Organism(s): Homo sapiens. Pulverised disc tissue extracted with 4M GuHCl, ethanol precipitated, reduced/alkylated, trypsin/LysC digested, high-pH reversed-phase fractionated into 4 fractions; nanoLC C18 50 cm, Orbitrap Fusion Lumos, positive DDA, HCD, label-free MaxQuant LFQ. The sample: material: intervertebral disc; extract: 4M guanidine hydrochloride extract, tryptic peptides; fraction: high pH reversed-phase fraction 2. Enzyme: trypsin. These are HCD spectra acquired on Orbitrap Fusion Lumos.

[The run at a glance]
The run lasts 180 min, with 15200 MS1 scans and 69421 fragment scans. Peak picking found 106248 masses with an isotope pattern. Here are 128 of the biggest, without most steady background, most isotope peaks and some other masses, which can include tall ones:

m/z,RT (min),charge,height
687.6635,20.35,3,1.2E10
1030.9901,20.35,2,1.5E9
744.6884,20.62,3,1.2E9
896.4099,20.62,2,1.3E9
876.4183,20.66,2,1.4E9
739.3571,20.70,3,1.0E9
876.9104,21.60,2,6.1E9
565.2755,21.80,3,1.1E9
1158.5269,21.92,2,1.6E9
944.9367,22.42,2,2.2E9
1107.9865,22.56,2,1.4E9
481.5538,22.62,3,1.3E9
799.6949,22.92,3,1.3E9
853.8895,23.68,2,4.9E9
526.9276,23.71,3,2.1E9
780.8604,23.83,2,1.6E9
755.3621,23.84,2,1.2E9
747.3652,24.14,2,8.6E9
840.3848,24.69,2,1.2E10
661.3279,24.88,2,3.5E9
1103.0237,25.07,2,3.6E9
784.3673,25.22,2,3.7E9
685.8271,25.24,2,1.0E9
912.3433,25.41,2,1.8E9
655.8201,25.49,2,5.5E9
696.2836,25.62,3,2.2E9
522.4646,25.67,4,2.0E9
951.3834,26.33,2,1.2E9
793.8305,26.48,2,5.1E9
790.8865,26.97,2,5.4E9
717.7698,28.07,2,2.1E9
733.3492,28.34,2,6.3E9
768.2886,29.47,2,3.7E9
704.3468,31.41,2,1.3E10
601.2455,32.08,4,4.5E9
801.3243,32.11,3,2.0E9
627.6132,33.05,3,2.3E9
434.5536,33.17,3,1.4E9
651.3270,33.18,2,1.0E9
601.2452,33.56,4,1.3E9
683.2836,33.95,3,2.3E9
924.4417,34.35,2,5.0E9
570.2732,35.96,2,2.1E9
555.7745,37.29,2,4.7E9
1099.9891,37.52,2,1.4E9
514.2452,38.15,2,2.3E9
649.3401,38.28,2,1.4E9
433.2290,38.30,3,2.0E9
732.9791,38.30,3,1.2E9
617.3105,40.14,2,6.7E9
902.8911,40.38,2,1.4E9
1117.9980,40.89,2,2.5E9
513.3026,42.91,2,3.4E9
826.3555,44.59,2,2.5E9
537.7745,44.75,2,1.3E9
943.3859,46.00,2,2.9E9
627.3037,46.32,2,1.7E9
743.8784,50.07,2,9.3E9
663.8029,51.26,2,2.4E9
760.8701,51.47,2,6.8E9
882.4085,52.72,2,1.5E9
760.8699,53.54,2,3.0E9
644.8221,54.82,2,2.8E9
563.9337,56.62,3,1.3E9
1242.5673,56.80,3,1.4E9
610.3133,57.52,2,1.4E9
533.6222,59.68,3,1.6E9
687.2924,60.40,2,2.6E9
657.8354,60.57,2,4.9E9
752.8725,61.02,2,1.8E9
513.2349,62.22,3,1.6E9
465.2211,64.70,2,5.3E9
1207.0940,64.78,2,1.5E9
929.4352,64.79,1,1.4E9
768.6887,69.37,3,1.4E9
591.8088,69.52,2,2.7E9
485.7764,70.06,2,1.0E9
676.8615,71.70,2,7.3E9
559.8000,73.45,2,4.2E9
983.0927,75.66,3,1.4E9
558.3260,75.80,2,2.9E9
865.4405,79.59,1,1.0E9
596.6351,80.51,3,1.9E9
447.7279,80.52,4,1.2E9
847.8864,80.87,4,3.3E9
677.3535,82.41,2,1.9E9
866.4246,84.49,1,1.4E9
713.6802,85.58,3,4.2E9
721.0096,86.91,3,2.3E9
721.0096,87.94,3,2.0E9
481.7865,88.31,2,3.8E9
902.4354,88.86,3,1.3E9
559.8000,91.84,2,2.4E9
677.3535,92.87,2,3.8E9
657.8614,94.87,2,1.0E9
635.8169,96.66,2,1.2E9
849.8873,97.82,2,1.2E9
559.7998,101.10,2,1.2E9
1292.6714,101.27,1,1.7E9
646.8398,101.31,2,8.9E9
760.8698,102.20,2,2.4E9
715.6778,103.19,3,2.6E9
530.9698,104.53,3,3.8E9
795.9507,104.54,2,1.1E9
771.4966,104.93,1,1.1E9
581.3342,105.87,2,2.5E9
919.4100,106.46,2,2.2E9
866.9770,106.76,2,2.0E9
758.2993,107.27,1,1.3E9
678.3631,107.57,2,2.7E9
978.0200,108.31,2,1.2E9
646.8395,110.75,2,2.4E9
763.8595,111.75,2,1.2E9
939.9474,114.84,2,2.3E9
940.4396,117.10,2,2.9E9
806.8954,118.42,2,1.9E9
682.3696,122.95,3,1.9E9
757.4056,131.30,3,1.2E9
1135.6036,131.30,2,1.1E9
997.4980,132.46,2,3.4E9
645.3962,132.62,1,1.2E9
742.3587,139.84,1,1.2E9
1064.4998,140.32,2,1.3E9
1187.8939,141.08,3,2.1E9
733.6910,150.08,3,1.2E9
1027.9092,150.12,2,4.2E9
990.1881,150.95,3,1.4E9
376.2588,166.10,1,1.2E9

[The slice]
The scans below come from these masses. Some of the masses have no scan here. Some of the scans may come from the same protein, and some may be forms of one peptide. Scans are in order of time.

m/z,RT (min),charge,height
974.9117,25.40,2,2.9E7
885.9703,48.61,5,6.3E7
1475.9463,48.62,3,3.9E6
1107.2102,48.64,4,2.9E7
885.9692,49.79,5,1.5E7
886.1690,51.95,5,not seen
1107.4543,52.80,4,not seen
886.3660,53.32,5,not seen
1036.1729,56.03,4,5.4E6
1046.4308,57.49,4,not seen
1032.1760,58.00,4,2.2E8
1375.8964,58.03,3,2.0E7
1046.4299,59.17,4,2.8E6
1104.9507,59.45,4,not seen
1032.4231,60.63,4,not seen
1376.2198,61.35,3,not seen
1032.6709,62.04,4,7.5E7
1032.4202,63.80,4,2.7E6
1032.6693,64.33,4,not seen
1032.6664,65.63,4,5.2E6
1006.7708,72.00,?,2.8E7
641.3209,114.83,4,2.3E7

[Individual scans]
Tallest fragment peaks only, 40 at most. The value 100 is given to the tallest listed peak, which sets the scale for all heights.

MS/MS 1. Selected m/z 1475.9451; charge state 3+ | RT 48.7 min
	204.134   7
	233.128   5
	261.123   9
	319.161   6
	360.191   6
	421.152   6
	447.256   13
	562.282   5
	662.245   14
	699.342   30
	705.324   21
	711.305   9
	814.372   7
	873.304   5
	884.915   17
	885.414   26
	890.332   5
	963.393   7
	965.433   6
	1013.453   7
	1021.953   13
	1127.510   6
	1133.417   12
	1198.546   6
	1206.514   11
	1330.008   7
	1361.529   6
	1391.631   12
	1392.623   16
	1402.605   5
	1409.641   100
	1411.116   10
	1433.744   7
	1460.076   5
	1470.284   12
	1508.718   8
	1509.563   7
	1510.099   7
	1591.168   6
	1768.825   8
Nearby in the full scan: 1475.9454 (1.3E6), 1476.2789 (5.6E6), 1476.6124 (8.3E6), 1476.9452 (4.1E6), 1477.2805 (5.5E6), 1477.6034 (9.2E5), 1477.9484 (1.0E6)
Peak labels:
204.134	y2
319.161	y3
447.256	y4
562.282	y5
699.342	y6
814.372	y7
885.414	y8
1127.510	y10
1198.546	y11
1409.641	y13
705.324	y13(2+)
1508.718	y14
1768.825	y16
884.915	y16(2+)
1021.953	y18(2+)
1411.116	y25(2+)
662.245	b6
890.332	b8
1133.417	b10
1361.529	b12
1391.631	y13-18
1392.623	y13-17
1402.605	y25-17(2+)
873.304	b8-17
1470.284	precursor-17(3+)
233.128	int. PY-28
261.123	int. PY
360.191	int. PYV
421.152	int. C[Carbamidomethyl]PY
Peptide matches:
1. IGDTC[Carbamidomethyl]DNNQDIDEDGHQNNLDNC[Carbamidomethyl]PYVPNANQADHDKDGK | 99%
Source protein: Thrombospondin-1 (THBS1, P07996)

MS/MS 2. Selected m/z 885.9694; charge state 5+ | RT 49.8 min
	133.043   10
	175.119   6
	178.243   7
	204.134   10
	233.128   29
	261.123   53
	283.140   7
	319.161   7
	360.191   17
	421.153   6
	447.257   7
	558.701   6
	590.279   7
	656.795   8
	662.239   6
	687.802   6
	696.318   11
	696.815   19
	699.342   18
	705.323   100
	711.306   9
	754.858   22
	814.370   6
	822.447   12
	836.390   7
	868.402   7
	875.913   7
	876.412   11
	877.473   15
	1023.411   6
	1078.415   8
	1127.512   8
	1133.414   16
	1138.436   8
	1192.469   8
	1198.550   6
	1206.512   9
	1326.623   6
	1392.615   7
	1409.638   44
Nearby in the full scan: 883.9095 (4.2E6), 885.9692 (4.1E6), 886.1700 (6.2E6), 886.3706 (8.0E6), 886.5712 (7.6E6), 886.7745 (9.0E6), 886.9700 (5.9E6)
The same neutral mass as scan 1, in a different charge state. Recurring here: that scan's y3, y4, y6, y7, y10, y11, y13 and y13(2+).
Peak labels:
204.134	y2
319.161	y3
447.257	y4
699.342	y6
814.370	y7
1127.512	y10
1198.550	y11
656.795	y12(2+)
1409.638	y13
705.323	y13(2+)
754.858	y14(2+)
836.390	y15(2+)
590.279	y16(3+)
662.239	b6
1133.414	b10
1078.415	b19(2+)
1192.469	b21(2+)
1392.615	y13-17
696.318	y13-18(2+)
696.815	y13-17(2+)
875.913	y16-18(2+)
233.128	int. PY-28
261.123	int. PY
283.140	int. PNA
360.191	int. PYV
421.153	int. C[Carbamidomethyl]PY
133.043	imm(C(cam))
876.412	y16-18(2+) M+1
Peptide matches:
1. IGDTC[Carbamidomethyl]DNNQDIDEDGHQNNLDNC[Carbamidomethyl]PYVPNANQADHDKDGK | 90%
Source protein: Thrombospondin-1 (THBS1, P07996)

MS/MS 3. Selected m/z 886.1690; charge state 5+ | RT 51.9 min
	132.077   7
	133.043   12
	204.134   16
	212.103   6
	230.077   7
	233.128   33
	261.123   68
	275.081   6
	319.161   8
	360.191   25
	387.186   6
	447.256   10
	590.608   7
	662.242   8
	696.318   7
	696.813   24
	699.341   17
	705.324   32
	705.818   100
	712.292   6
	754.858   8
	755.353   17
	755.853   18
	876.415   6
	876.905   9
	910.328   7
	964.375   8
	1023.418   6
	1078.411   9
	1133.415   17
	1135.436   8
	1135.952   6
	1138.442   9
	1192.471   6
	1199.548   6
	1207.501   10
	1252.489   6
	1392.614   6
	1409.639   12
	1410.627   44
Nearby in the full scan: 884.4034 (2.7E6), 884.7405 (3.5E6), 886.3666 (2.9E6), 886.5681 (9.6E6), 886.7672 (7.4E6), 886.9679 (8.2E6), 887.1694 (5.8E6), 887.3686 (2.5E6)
Peak labels:
204.134	y2
319.161	y3
447.256	y4
699.341	y6
1409.639	y13
705.324	y13(2+)
754.858	y14(2+)
387.186	b4
662.242	b6
1133.415	b10
964.375	b17(2+)
1078.411	b19(2+)
1192.471	b21(2+)
1392.614	y13-17
696.318	y13-18(2+)
696.813	y13-17(2+)
360.191	int. PYV
133.043	imm(C(cam))
Peptide matches:
1. IGDTC[Carbamidomethyl]DNNQDIDEDGHQNNLDNC[Carbamidomethyl]PYVPNANQADHDKDGK via the M+1 peak | 65%
2. IGDTC[Carbamidomethyl]DNNQDIDEDGHQNNLDNC[Carbamidomethyl]PYVPNAN[Deamidated]QADHDKDGK | 5%
3. IGDTC[Carbamidomethyl]DNNQDIDEDGHQNNLDNC[Carbamidomethyl]PYVPN[Deamidated]ANQADHDKDGK | 5%
4. anything else | 25%
Source protein: Thrombospondin-1 (THBS1, P07996), if the peptide is right

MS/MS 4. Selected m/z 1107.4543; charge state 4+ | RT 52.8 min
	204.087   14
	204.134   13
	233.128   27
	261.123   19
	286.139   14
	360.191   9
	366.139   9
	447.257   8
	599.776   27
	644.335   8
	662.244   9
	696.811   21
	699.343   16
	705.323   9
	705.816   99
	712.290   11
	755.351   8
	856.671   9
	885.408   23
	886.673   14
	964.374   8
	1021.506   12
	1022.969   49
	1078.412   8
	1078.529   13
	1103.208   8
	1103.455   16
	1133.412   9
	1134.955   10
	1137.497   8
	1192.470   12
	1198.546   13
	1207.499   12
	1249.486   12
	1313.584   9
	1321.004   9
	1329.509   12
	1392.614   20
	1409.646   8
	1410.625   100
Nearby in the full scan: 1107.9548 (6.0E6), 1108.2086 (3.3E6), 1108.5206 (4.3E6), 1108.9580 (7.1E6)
Against scan 1, the neutral mass is about 0.97 Da heavier. The peaks in common include that scan's b6, b10, y2, y4, y6, y8 and y11. Shifted by that mass, divided by the ion's charge: that scan's y13 to 1410.625, y13(2+) to 705.816.
Peak labels:
204.134	y2
447.257	y4
699.343	y6
885.408	y8
1198.546	y11
599.776	y11(2+)
1410.625	y13
705.816	y13(2+)
755.351	y14(2+)
286.139	b3
662.244	b6
1133.412	b10
964.374	b17(2+)
1078.412	b19(2+)
1134.955	b20(2+)
1192.470	b21(2+)
1249.486	b22(2+)
1329.509	b23(2+)
1392.614	y13-18
696.811	y13-18(2+)
1321.004	b23-17(2+)
1103.208	precursor-17(4+)
233.128	int. PY-28
261.123	int. PY
360.191	int. PYV
1103.455	precursor-17(4+) M+1
Peptide matches:
1. IGDTC[Carbamidomethyl]DNNQDIDEDGHQNNLDNC[Carbamidomethyl]PYVPN[Deamidated]ANQADHDKDGK | 90%
Source protein: Thrombospondin-1 (THBS1, P07996)

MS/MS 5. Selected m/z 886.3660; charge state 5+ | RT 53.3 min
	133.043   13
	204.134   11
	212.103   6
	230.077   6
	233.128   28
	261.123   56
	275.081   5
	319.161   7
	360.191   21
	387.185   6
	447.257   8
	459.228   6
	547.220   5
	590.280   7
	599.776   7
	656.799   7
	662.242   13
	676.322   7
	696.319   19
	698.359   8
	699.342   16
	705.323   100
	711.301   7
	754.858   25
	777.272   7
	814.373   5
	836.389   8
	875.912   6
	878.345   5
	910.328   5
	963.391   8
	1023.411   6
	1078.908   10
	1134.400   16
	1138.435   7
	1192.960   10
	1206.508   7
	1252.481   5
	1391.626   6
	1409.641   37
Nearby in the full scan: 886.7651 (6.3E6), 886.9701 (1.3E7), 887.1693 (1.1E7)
Peak labels:
204.134	y2
319.161	y3
447.257	y4
699.342	y6
814.373	y7
599.776	y11(2+)
656.799	y12(2+)
1409.641	y13
705.323	y13(2+)
754.858	y14(2+)
836.389	y15(2+)
590.280	y16(3+)
387.185	b4
547.220	b5
662.242	b6
777.272	b7
1134.400	b10
1078.908	b19(2+)
1192.960	b21(2+)
1391.626	y13-18
696.319	y13-18(2+)
875.912	y16-18(2+)
212.103	int. PN
230.077	int. N[Deamidated]N
233.128	int. PY-28
261.123	int. PY
275.081	int. NC[Carbamidomethyl]
360.191	int. PYV
133.043	imm(C(cam))
Peptide matches:
1. IGDTC[Carbamidomethyl]DN[Deamidated]NQDIDEDGHQNNLDNC[Carbamidomethyl]PYVPNANQADHDKDGK via the M+1 peak | 85%
2. anything else | 15%
Source protein: Thrombospondin-1 (THBS1, P07996)

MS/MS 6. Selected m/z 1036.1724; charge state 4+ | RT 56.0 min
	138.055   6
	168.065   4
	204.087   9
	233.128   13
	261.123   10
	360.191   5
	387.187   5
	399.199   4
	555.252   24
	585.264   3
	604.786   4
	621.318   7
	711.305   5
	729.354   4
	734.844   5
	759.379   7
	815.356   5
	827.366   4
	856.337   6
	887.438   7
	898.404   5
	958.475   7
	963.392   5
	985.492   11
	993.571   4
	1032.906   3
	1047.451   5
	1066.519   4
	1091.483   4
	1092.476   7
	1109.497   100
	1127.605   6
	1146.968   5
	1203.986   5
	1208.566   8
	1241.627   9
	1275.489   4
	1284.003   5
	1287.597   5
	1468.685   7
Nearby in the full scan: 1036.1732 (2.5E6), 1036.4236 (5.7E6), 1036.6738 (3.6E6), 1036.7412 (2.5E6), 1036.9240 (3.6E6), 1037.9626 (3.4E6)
Peak labels:
399.199	y3
585.264	y5
827.366	y7
898.404	y8
1109.497	y10
555.252	y10(2+)
1208.566	y11
604.786	y11(2+)
1468.685	y13
734.844	y13(2+)
387.187	b4
1091.483	y10-18
1092.476	y10-17
233.128	int. PY-28
261.123	int. PY
360.191	int. PYV
Peptide matches:
1. IGDTC[Carbamidomethyl]DNNQDIDEDGH[Oxidation]QNNLDNC[Carbamidomethyl]PYVPNANQADHDK | 30%
2. anything else | 70%
Source protein: Thrombospondin-1 (THBS1, P07996), if the peptide is right

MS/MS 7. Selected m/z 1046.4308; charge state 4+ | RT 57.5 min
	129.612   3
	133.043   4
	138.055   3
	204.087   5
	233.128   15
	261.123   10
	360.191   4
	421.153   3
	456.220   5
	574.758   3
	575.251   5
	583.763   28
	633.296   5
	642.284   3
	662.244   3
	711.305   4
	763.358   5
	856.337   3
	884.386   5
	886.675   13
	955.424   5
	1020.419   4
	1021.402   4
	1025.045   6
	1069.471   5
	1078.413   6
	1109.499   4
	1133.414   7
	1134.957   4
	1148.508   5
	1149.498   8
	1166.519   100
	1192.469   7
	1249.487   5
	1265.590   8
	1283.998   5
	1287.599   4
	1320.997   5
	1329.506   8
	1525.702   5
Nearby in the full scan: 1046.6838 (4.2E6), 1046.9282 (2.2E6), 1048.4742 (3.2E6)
Peak labels:
456.220	y3
642.284	y5
884.386	y7
955.424	y8
1069.471	y9
1166.519	y10
583.763	y10(2+)
1265.590	y11
633.296	y11(2+)
1525.702	y13
763.358	y13(2+)
662.244	b6
1133.414	b10
1021.402	b18(2+)
1078.413	b19(2+)
1134.957	b20(2+)
1192.469	b21(2+)
1249.487	b22(2+)
1329.506	b23(2+)
1148.508	y10-18
1149.498	y10-17
574.758	y10-18(2+)
575.251	y10-17(2+)
1320.997	b23-17(2+)
233.128	int. PY-28
261.123	int. PY
360.191	int. PYV
421.153	int. C[Carbamidomethyl]PY
133.043	imm(C(cam))
Peptide matches:
1. IGDTC[Carbamidomethyl]DNNQDIDEDGHQNNLDNC[Carbamidomethyl]PYVPNANQADH[Carbamidomethyl]DK | 35%
2. anything else | 65%
Source protein: Thrombospondin-1 (THBS1, P07996), if the peptide is right

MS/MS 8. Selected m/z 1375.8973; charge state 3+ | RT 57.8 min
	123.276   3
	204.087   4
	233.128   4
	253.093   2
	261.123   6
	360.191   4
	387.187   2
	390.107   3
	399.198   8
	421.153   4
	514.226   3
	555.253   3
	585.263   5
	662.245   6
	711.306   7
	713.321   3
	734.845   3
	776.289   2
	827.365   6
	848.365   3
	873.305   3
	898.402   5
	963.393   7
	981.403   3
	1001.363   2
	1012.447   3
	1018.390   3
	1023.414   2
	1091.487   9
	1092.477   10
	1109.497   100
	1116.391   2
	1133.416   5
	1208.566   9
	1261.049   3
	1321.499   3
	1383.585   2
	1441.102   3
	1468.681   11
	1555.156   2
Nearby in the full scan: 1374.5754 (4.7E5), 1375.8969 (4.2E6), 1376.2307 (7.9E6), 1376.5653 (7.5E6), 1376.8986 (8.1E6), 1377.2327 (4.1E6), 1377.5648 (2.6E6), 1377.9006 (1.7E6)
Relative to scan 2, the neutral mass is about 300.14 Da lighter. Shared peaks include scan 2's b6 and b10. Moved by the same mass: scan 2's y6 to 399.198 (y3 here), y7 to 514.226 (y4 here), y10 to 827.365 (y7 here), y11 to 898.402 (y8 here), y13 to 1109.497 (y10 here).
Peak labels:
399.198	y3
514.226	y4
585.263	y5
713.321	y6
827.365	y7
898.402	y8
1012.447	y9
1109.497	y10
555.253	y10(2+)
1208.566	y11
1468.681	y13
734.845	y13(2+)
1261.049	y22(2+)
387.187	b4
662.245	b6
776.289	b7
1018.390	b9
1133.416	b10
1091.487	y10-18
1092.477	y10-17
873.305	b8-17
1001.363	b9-17
1116.391	b10-17
233.128	int. PY-28
253.093	int. DH
261.123	int. PY
360.191	int. PYV
390.107	int. C[Carbamidomethyl]DN
421.153	int. C[Carbamidomethyl]PY
Peptide matches:
1. IGDTC[Carbamidomethyl]DNNQDIDEDGHQNNLDNC[Carbamidomethyl]PYVPNANQADHDK | 90%
Source protein: Thrombospondin-1 (THBS1, P07996)

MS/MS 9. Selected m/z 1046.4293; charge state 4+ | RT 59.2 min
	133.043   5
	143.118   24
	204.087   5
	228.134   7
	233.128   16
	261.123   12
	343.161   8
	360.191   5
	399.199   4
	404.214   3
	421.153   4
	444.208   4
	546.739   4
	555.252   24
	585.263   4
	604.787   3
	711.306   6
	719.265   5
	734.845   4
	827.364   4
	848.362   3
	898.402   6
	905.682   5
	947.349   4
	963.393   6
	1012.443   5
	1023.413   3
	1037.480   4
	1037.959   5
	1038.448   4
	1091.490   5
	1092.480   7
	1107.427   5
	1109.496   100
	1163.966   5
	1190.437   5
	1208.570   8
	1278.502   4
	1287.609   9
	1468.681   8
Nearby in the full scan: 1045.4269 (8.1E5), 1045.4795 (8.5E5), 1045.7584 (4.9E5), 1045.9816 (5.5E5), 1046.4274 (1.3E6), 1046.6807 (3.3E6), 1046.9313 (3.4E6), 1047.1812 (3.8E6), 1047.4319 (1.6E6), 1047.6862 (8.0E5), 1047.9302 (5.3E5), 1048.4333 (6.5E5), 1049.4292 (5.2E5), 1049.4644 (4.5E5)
Peak labels:
399.199	y3
585.263	y5
827.364	y7
898.402	y8
1012.443	y9
1109.496	y10
555.252	y10(2+)
1208.570	y11
604.787	y11(2+)
1468.681	y13
734.845	y13(2+)
228.134	b2
343.161	b3
444.208	b4
719.265	b6
947.349	b8
1190.437	b10
1091.490	y10-18
546.739	y10-17(2+)
143.118	a1
233.128	int. PY-28
261.123	int. PY
360.191	int. PYV
421.153	int. C[Carbamidomethyl]PY
133.043	imm(C(cam))
Peptide matches:
1. [Carbamidomethyl]-IGDTC[Carbamidomethyl]DNNQDIDEDGHQNNLDNC[Carbamidomethyl]PYVPNANQADHDK | 40%
2. anything else | 60%
Source protein: Thrombospondin-1 (THBS1, P07996), if the peptide is right

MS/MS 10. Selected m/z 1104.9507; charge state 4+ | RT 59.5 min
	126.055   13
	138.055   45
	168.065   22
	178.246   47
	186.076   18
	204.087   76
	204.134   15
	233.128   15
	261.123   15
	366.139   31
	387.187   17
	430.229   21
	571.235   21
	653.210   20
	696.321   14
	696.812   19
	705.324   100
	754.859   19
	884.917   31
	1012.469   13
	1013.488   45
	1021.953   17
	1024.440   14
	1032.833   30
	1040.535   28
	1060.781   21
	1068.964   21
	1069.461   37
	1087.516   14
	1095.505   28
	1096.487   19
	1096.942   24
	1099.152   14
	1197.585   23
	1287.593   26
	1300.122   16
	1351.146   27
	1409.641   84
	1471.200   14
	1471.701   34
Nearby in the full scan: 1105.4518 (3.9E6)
Peak labels:
204.134	y2
1409.641	y13
705.324	y13(2+)
754.859	y14(2+)
884.917	y16(2+)
1021.953	y18(2+)
1060.781	y28(3+)
387.187	b4
653.210	b6
430.229	y4-17
696.321	y13-18(2+)
696.812	y13-17(2+)
Peptide matches:
1. IGDTC[Trioxidation]DNNQDIDEDGHQNNLDNC[Carbamidomethyl]PYVPNANQADHDKDGK | 35%
2. anything else | 65%
Source protein: Thrombospondin-1 (THBS1, P07996), if the peptide is right

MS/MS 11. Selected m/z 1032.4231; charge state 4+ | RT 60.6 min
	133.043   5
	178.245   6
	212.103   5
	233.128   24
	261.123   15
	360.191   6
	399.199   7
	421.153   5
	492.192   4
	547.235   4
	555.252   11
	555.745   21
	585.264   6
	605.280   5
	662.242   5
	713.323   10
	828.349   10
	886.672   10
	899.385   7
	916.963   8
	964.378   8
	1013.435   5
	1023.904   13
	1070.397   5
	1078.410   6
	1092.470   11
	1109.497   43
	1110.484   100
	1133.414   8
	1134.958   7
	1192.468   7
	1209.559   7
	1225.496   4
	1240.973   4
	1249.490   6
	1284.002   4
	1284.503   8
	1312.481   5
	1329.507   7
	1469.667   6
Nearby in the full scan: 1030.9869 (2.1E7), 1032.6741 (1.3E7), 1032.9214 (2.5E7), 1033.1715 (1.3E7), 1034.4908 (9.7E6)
Relative to scan 8, the neutral mass is about 0.99 Da heavier. The peaks in common include scan 8's b6, b10, y3, y5 and y6. Shifted by that mass, divided by the ion's charge: scan 8's y7 to 828.349, y8 to 899.385, y9 to 1013.435, y10 to 1110.484, y10(2+) to 555.745.
Peak labels:
399.199	y3
585.264	y5
713.323	y6
828.349	y7
899.385	y8
1013.435	y9
1110.484	y10
555.745	y10(2+)
1209.559	y11
605.280	y11(2+)
1469.667	y13
662.242	b6
1133.414	b10
964.378	b17(2+)
1078.410	b19(2+)
1134.958	b20(2+)
1192.468	b21(2+)
1249.490	b22(2+)
1329.507	b23(2+)
1092.470	y10-18
547.235	y10-17(2+)
1240.973	b22-17(2+)
212.103	int. PN
233.128	int. PY-28
261.123	int. PY
360.191	int. PYV
421.153	int. C[Carbamidomethyl]PY
133.043	imm(C(cam))
Peptide matches:
1. IGDTC[Carbamidomethyl]DNNQDIDEDGHQNNLDNC[Carbamidomethyl]PYVPNAN[Deamidated]QADHDK | 85%
2. anything else | 15%
Source protein: Thrombospondin-1 (THBS1, P07996)

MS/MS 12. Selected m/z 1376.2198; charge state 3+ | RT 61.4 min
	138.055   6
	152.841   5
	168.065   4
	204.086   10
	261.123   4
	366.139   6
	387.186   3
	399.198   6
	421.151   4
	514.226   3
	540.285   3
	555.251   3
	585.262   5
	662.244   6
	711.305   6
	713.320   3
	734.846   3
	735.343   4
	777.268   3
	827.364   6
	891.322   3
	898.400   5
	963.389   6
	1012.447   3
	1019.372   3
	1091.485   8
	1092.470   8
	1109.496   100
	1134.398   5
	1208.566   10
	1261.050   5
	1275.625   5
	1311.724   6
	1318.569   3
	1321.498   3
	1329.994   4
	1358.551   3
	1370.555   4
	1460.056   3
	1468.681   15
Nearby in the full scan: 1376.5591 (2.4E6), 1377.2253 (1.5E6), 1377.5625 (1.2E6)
Same neutral mass as scan 11, at another charge. A modification may sit on another residue here, which would move the fragments between the two sites. Shared peaks include that scan's b6, y3, y5 and y6.
Peak labels:
399.198	y3
514.226	y4
585.262	y5
713.320	y6
827.364	y7
898.400	y8
1012.447	y9
1109.496	y10
555.251	y10(2+)
1208.566	y11
1468.681	y13
734.846	y13(2+)
1261.050	y22(2+)
1318.569	y23(2+)
387.186	b4
662.244	b6
777.268	b7
891.322	b8
1019.372	b9
1134.398	b10
1329.994	b23(2+)
1460.056	b25(2+)
1091.485	y10-18
1092.470	y10-17
1370.555	precursor-17(3+)
261.123	int. PY
421.151	int. C[Carbamidomethyl]PY
735.343	y13(2+) M+1
Peptide matches:
1. IGDTC[Carbamidomethyl]DN[Deamidated]NQDIDEDGHQNNLDNC[Carbamidomethyl]PYVPNANQADHDK | 85%
2. IGDTC[Carbamidomethyl]DNN[Deamidated]QDIDEDGHQNNLDNC[Carbamidomethyl]PYVPNANQADHDK | 15%
Localization is not certain.
Source protein: Thrombospondin-1 (THBS1, P07996)

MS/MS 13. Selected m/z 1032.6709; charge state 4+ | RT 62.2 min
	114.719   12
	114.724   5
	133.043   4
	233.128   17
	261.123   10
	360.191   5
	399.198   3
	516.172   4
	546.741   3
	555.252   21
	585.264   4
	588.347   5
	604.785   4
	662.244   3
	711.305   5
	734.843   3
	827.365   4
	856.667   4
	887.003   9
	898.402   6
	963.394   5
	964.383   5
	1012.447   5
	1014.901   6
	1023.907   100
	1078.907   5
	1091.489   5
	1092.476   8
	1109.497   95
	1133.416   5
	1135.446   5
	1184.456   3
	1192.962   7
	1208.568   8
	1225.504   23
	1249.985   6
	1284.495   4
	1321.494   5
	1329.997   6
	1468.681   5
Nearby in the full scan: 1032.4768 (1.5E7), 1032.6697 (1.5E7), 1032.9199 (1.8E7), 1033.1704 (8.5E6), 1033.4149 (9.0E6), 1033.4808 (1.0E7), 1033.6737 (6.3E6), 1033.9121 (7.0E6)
Peak labels:
399.198	y3
585.264	y5
827.365	y7
898.402	y8
1012.447	y9
1109.497	y10
555.252	y10(2+)
1208.568	y11
604.785	y11(2+)
1468.681	y13
734.843	y13(2+)
662.244	b6
1133.416	b10
1078.907	b19(2+)
1135.446	b20(2+)
1192.962	b21(2+)
1249.985	b22(2+)
1329.997	b23(2+)
1091.489	y10-18
1092.476	y10-17
546.741	y10-17(2+)
1184.456	b21-17(2+)
1321.494	b23-17(2+)
233.128	int. PY-28
261.123	int. PY
360.191	int. PYV
133.043	imm(C(cam))
Peptide matches:
1. IGDTC[Carbamidomethyl]DNNQDIDEDGHQN[Deamidated]NLDNC[Carbamidomethyl]PYVPNANQADHDK via the M+1 peak | 85%
2. anything else | 15%
Source protein: Thrombospondin-1 (THBS1, P07996)

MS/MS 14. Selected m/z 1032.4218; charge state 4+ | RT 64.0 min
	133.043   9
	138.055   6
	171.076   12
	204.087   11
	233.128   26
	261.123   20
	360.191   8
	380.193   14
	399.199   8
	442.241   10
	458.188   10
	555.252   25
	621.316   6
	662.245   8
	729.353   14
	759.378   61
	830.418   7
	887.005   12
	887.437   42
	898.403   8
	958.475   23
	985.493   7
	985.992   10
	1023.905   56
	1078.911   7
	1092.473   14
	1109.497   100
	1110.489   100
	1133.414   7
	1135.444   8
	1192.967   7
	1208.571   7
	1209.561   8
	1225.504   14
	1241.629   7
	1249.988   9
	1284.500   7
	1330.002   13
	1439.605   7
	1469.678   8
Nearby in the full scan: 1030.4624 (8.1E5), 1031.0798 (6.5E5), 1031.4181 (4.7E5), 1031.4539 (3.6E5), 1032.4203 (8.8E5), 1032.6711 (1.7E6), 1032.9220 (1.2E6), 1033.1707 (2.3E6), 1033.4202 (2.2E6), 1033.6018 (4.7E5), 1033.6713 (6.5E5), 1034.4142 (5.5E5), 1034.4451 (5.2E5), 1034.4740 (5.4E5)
Peak labels:
399.199	y3
898.403	y8
1109.497	y10
555.252	y10(2+)
1208.571	y11
662.245	b6
1133.414	b10
1078.911	b19(2+)
1135.444	b20(2+)
1192.967	b21(2+)
1249.988	b22(2+)
1330.002	b23(2+)
1092.473	y10-17
360.191	int. PYV
458.188	int. NN[Deamidated]LD
133.043	imm(C(cam))
Peptide matches:
1. IGDTC[Carbamidomethyl]DNNQDIDEDGHQNN[Deamidated]LDNC[Carbamidomethyl]PYVPNANQADHDK | 30%
2. IGDTC[Carbamidomethyl]DNNQDIDEDGHQN[Deamidated]NLDNC[Carbamidomethyl]PYVPNANQADHDK | 25%
3. IGDTC[Carbamidomethyl]DNNQDIDEDGHQ[Deamidated]NNLDNC[Carbamidomethyl]PYVPNANQADHDK | 10%
4. IGDTC[Carbamidomethyl]DNN[Deamidated]QDIDEDGHQNNLDNC[Carbamidomethyl]PYVPNANQADHDK | 5%
5. anything else | 30%
Localization is not certain.
Source protein: Thrombospondin-1 (THBS1, P07996), if the peptide is right

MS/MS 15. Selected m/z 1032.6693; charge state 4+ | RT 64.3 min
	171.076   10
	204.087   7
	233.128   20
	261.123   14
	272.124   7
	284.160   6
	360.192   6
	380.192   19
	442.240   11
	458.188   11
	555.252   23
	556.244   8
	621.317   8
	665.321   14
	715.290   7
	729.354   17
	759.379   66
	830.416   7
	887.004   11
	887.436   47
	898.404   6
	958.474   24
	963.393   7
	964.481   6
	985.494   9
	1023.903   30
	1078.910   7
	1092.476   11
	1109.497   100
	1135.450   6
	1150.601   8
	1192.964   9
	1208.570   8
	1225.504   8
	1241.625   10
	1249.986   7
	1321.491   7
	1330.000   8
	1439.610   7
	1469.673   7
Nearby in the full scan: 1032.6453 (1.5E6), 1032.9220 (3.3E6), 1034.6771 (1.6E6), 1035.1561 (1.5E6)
Peak labels:
898.404	y8
1109.497	y10
555.252	y10(2+)
1208.570	y11
1078.910	b19(2+)
1135.450	b20(2+)
1192.964	b21(2+)
1249.986	b22(2+)
1330.000	b23(2+)
1092.476	y10-17
1321.491	b23-17(2+)
360.192	int. PYV
Peptide matches:
1. IGDTC[Carbamidomethyl]DN[Deamidated]NQDIDEDGHQNNLDNC[Carbamidomethyl]PYVPNANQADHDK via the M+1 peak | 50%
2. anything else | 50%
Source protein: Thrombospondin-1 (THBS1, P07996), if the peptide is right

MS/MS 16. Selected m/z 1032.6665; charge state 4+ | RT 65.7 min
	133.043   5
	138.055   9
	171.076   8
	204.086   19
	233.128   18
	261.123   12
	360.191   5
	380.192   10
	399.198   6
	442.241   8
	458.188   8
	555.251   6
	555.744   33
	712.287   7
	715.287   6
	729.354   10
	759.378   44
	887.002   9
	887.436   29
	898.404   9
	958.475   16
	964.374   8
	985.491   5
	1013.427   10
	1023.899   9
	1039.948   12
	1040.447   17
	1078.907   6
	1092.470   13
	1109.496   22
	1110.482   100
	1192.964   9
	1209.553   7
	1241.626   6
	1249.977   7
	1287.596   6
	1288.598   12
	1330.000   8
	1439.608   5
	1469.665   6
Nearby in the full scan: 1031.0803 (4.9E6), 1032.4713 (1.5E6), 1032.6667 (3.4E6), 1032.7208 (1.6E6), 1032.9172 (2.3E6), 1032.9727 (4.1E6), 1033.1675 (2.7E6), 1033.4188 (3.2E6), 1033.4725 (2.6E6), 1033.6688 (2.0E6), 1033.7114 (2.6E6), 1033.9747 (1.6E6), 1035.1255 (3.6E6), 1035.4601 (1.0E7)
Peak labels:
399.198	y3
898.404	y8
1013.427	y9
1110.482	y10
555.744	y10(2+)
1209.553	y11
1469.665	y13
964.374	b17(2+)
1078.907	b19(2+)
1192.964	b21(2+)
1249.977	b22(2+)
1330.000	b23(2+)
1092.470	y10-18
233.128	int. PY-28
261.123	int. PY
360.191	int. PYV
458.188	int. NN[Deamidated]LD
133.043	imm(C(cam))
Peptide matches:
1. IGDTC[Carbamidomethyl]DNNQDIDEDGHQNN[Deamidated]LDNC[Carbamidomethyl]PYVPN[Deamidated]ANQADHDK | 25%
2. IGDTC[Carbamidomethyl]DNNQDIDEDGHQN[Deamidated]NLDNC[Carbamidomethyl]PYVPN[Deamidated]ANQADHDK | 15%
3. IGDTC[Carbamidomethyl]DN[Deamidated]NQDIDEDGHQNNLDNC[Carbamidomethyl]PYVPN[Deamidated]ANQADHDK | 10%
4. IGDTC[Carbamidomethyl]DNN[Deamidated]QDIDEDGHQNNLDNC[Carbamidomethyl]PYVPN[Deamidated]ANQADHDK | 10%
5. anything else | 40%
Localization is not certain.
Source protein: Thrombospondin-1 (THBS1, P07996), if the peptide is right

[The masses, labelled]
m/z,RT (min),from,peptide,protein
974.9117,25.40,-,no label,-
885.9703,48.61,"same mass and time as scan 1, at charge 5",IGDTC[Carbamidomethyl]DNNQDIDEDGHQNNLDNC[Carbamidomethyl]PYVPNANQADHDKDGK,THBS1
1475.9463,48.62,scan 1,IGDTC[Carbamidomethyl]DNNQDIDEDGHQNNLDNC[Carbamidomethyl]PYVPNANQADHDKDGK,THBS1
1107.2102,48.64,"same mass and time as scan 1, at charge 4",IGDTC[Carbamidomethyl]DNNQDIDEDGHQNNLDNC[Carbamidomethyl]PYVPNANQADHDKDGK,THBS1
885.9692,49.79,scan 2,IGDTC[Carbamidomethyl]DNNQDIDEDGHQNNLDNC[Carbamidomethyl]PYVPNANQADHDKDGK,THBS1
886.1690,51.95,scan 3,IGDTC[Carbamidomethyl]DNNQDIDEDGHQNNLDNC[Carbamidomethyl]PYVPNANQADHDKDGK via the M+1 peak (uncertain),"THBS1, if the peptide is right"
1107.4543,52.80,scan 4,IGDTC[Carbamidomethyl]DNNQDIDEDGHQNNLDNC[Carbamidomethyl]PYVPN[Deamidated]ANQADHDKDGK,THBS1
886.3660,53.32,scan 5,IGDTC[Carbamidomethyl]DN[Deamidated]NQDIDEDGHQNNLDNC[Carbamidomethyl]PYVPNANQADHDKDGK via the M+1 peak,THBS1
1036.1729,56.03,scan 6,IGDTC[Carbamidomethyl]DNNQDIDEDGH[Oxidation]QNNLDNC[Carbamidomethyl]PYVPNANQADHDK (only a guess),"THBS1, if the peptide is right"
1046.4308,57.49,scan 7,IGDTC[Carbamidomethyl]DNNQDIDEDGHQNNLDNC[Carbamidomethyl]PYVPNANQADH[Carbamidomethyl]DK (only a guess),"THBS1, if the peptide is right"
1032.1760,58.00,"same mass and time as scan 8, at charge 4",IGDTC[Carbamidomethyl]DNNQDIDEDGHQNNLDNC[Carbamidomethyl]PYVPNANQADHDK,THBS1
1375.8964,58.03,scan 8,IGDTC[Carbamidomethyl]DNNQDIDEDGHQNNLDNC[Carbamidomethyl]PYVPNANQADHDK,THBS1
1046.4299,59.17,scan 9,[Carbamidomethyl]-IGDTC[Carbamidomethyl]DNNQDIDEDGHQNNLDNC[Carbamidomethyl]PYVPNANQADHDK (only a guess),"THBS1, if the peptide is right"
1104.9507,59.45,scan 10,IGDTC[Trioxidation]DNNQDIDEDGHQNNLDNC[Carbamidomethyl]PYVPNANQADHDKDGK (only a guess),"THBS1, if the peptide is right"
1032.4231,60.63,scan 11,IGDTC[Carbamidomethyl]DNNQDIDEDGHQNNLDNC[Carbamidomethyl]PYVPNAN[Deamidated]QADHDK,THBS1
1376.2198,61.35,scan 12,IGDTC[Carbamidomethyl]DN[Deamidated]NQDIDEDGHQNNLDNC[Carbamidomethyl]PYVPNANQADHDK (site uncertain),THBS1
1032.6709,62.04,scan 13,IGDTC[Carbamidomethyl]DNNQDIDEDGHQN[Deamidated]NLDNC[Carbamidomethyl]PYVPNANQADHDK via the M+1 peak,THBS1
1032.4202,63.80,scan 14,IGDTC[Carbamidomethyl]DNNQDIDEDGHQNN[Deamidated]LDNC[Carbamidomethyl]PYVPNANQADHDK (only a guess),"THBS1, if the peptide is right"
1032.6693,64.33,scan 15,IGDTC[Carbamidomethyl]DN[Deamidated]NQDIDEDGHQNNLDNC[Carbamidomethyl]PYVPNANQADHDK via the M+1 peak (uncertain),"THBS1, if the peptide is right"
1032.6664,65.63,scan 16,IGDTC[Carbamidomethyl]DNNQDIDEDGHQNN[Deamidated]LDNC[Carbamidomethyl]PYVPN[Deamidated]ANQADHDK (only a guess),"THBS1, if the peptide is right"
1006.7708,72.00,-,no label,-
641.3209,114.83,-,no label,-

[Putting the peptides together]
- Scans 1, 2, 4, 5, 8, 11, 12 and 13: 2 peptides of Thrombospondin-1 (THBS1, P07996). These scans cover residues 852-890 of its 1170 residues. Scans 3, 6, 7, 9, 10, 14, 15 and 16 may belong here too.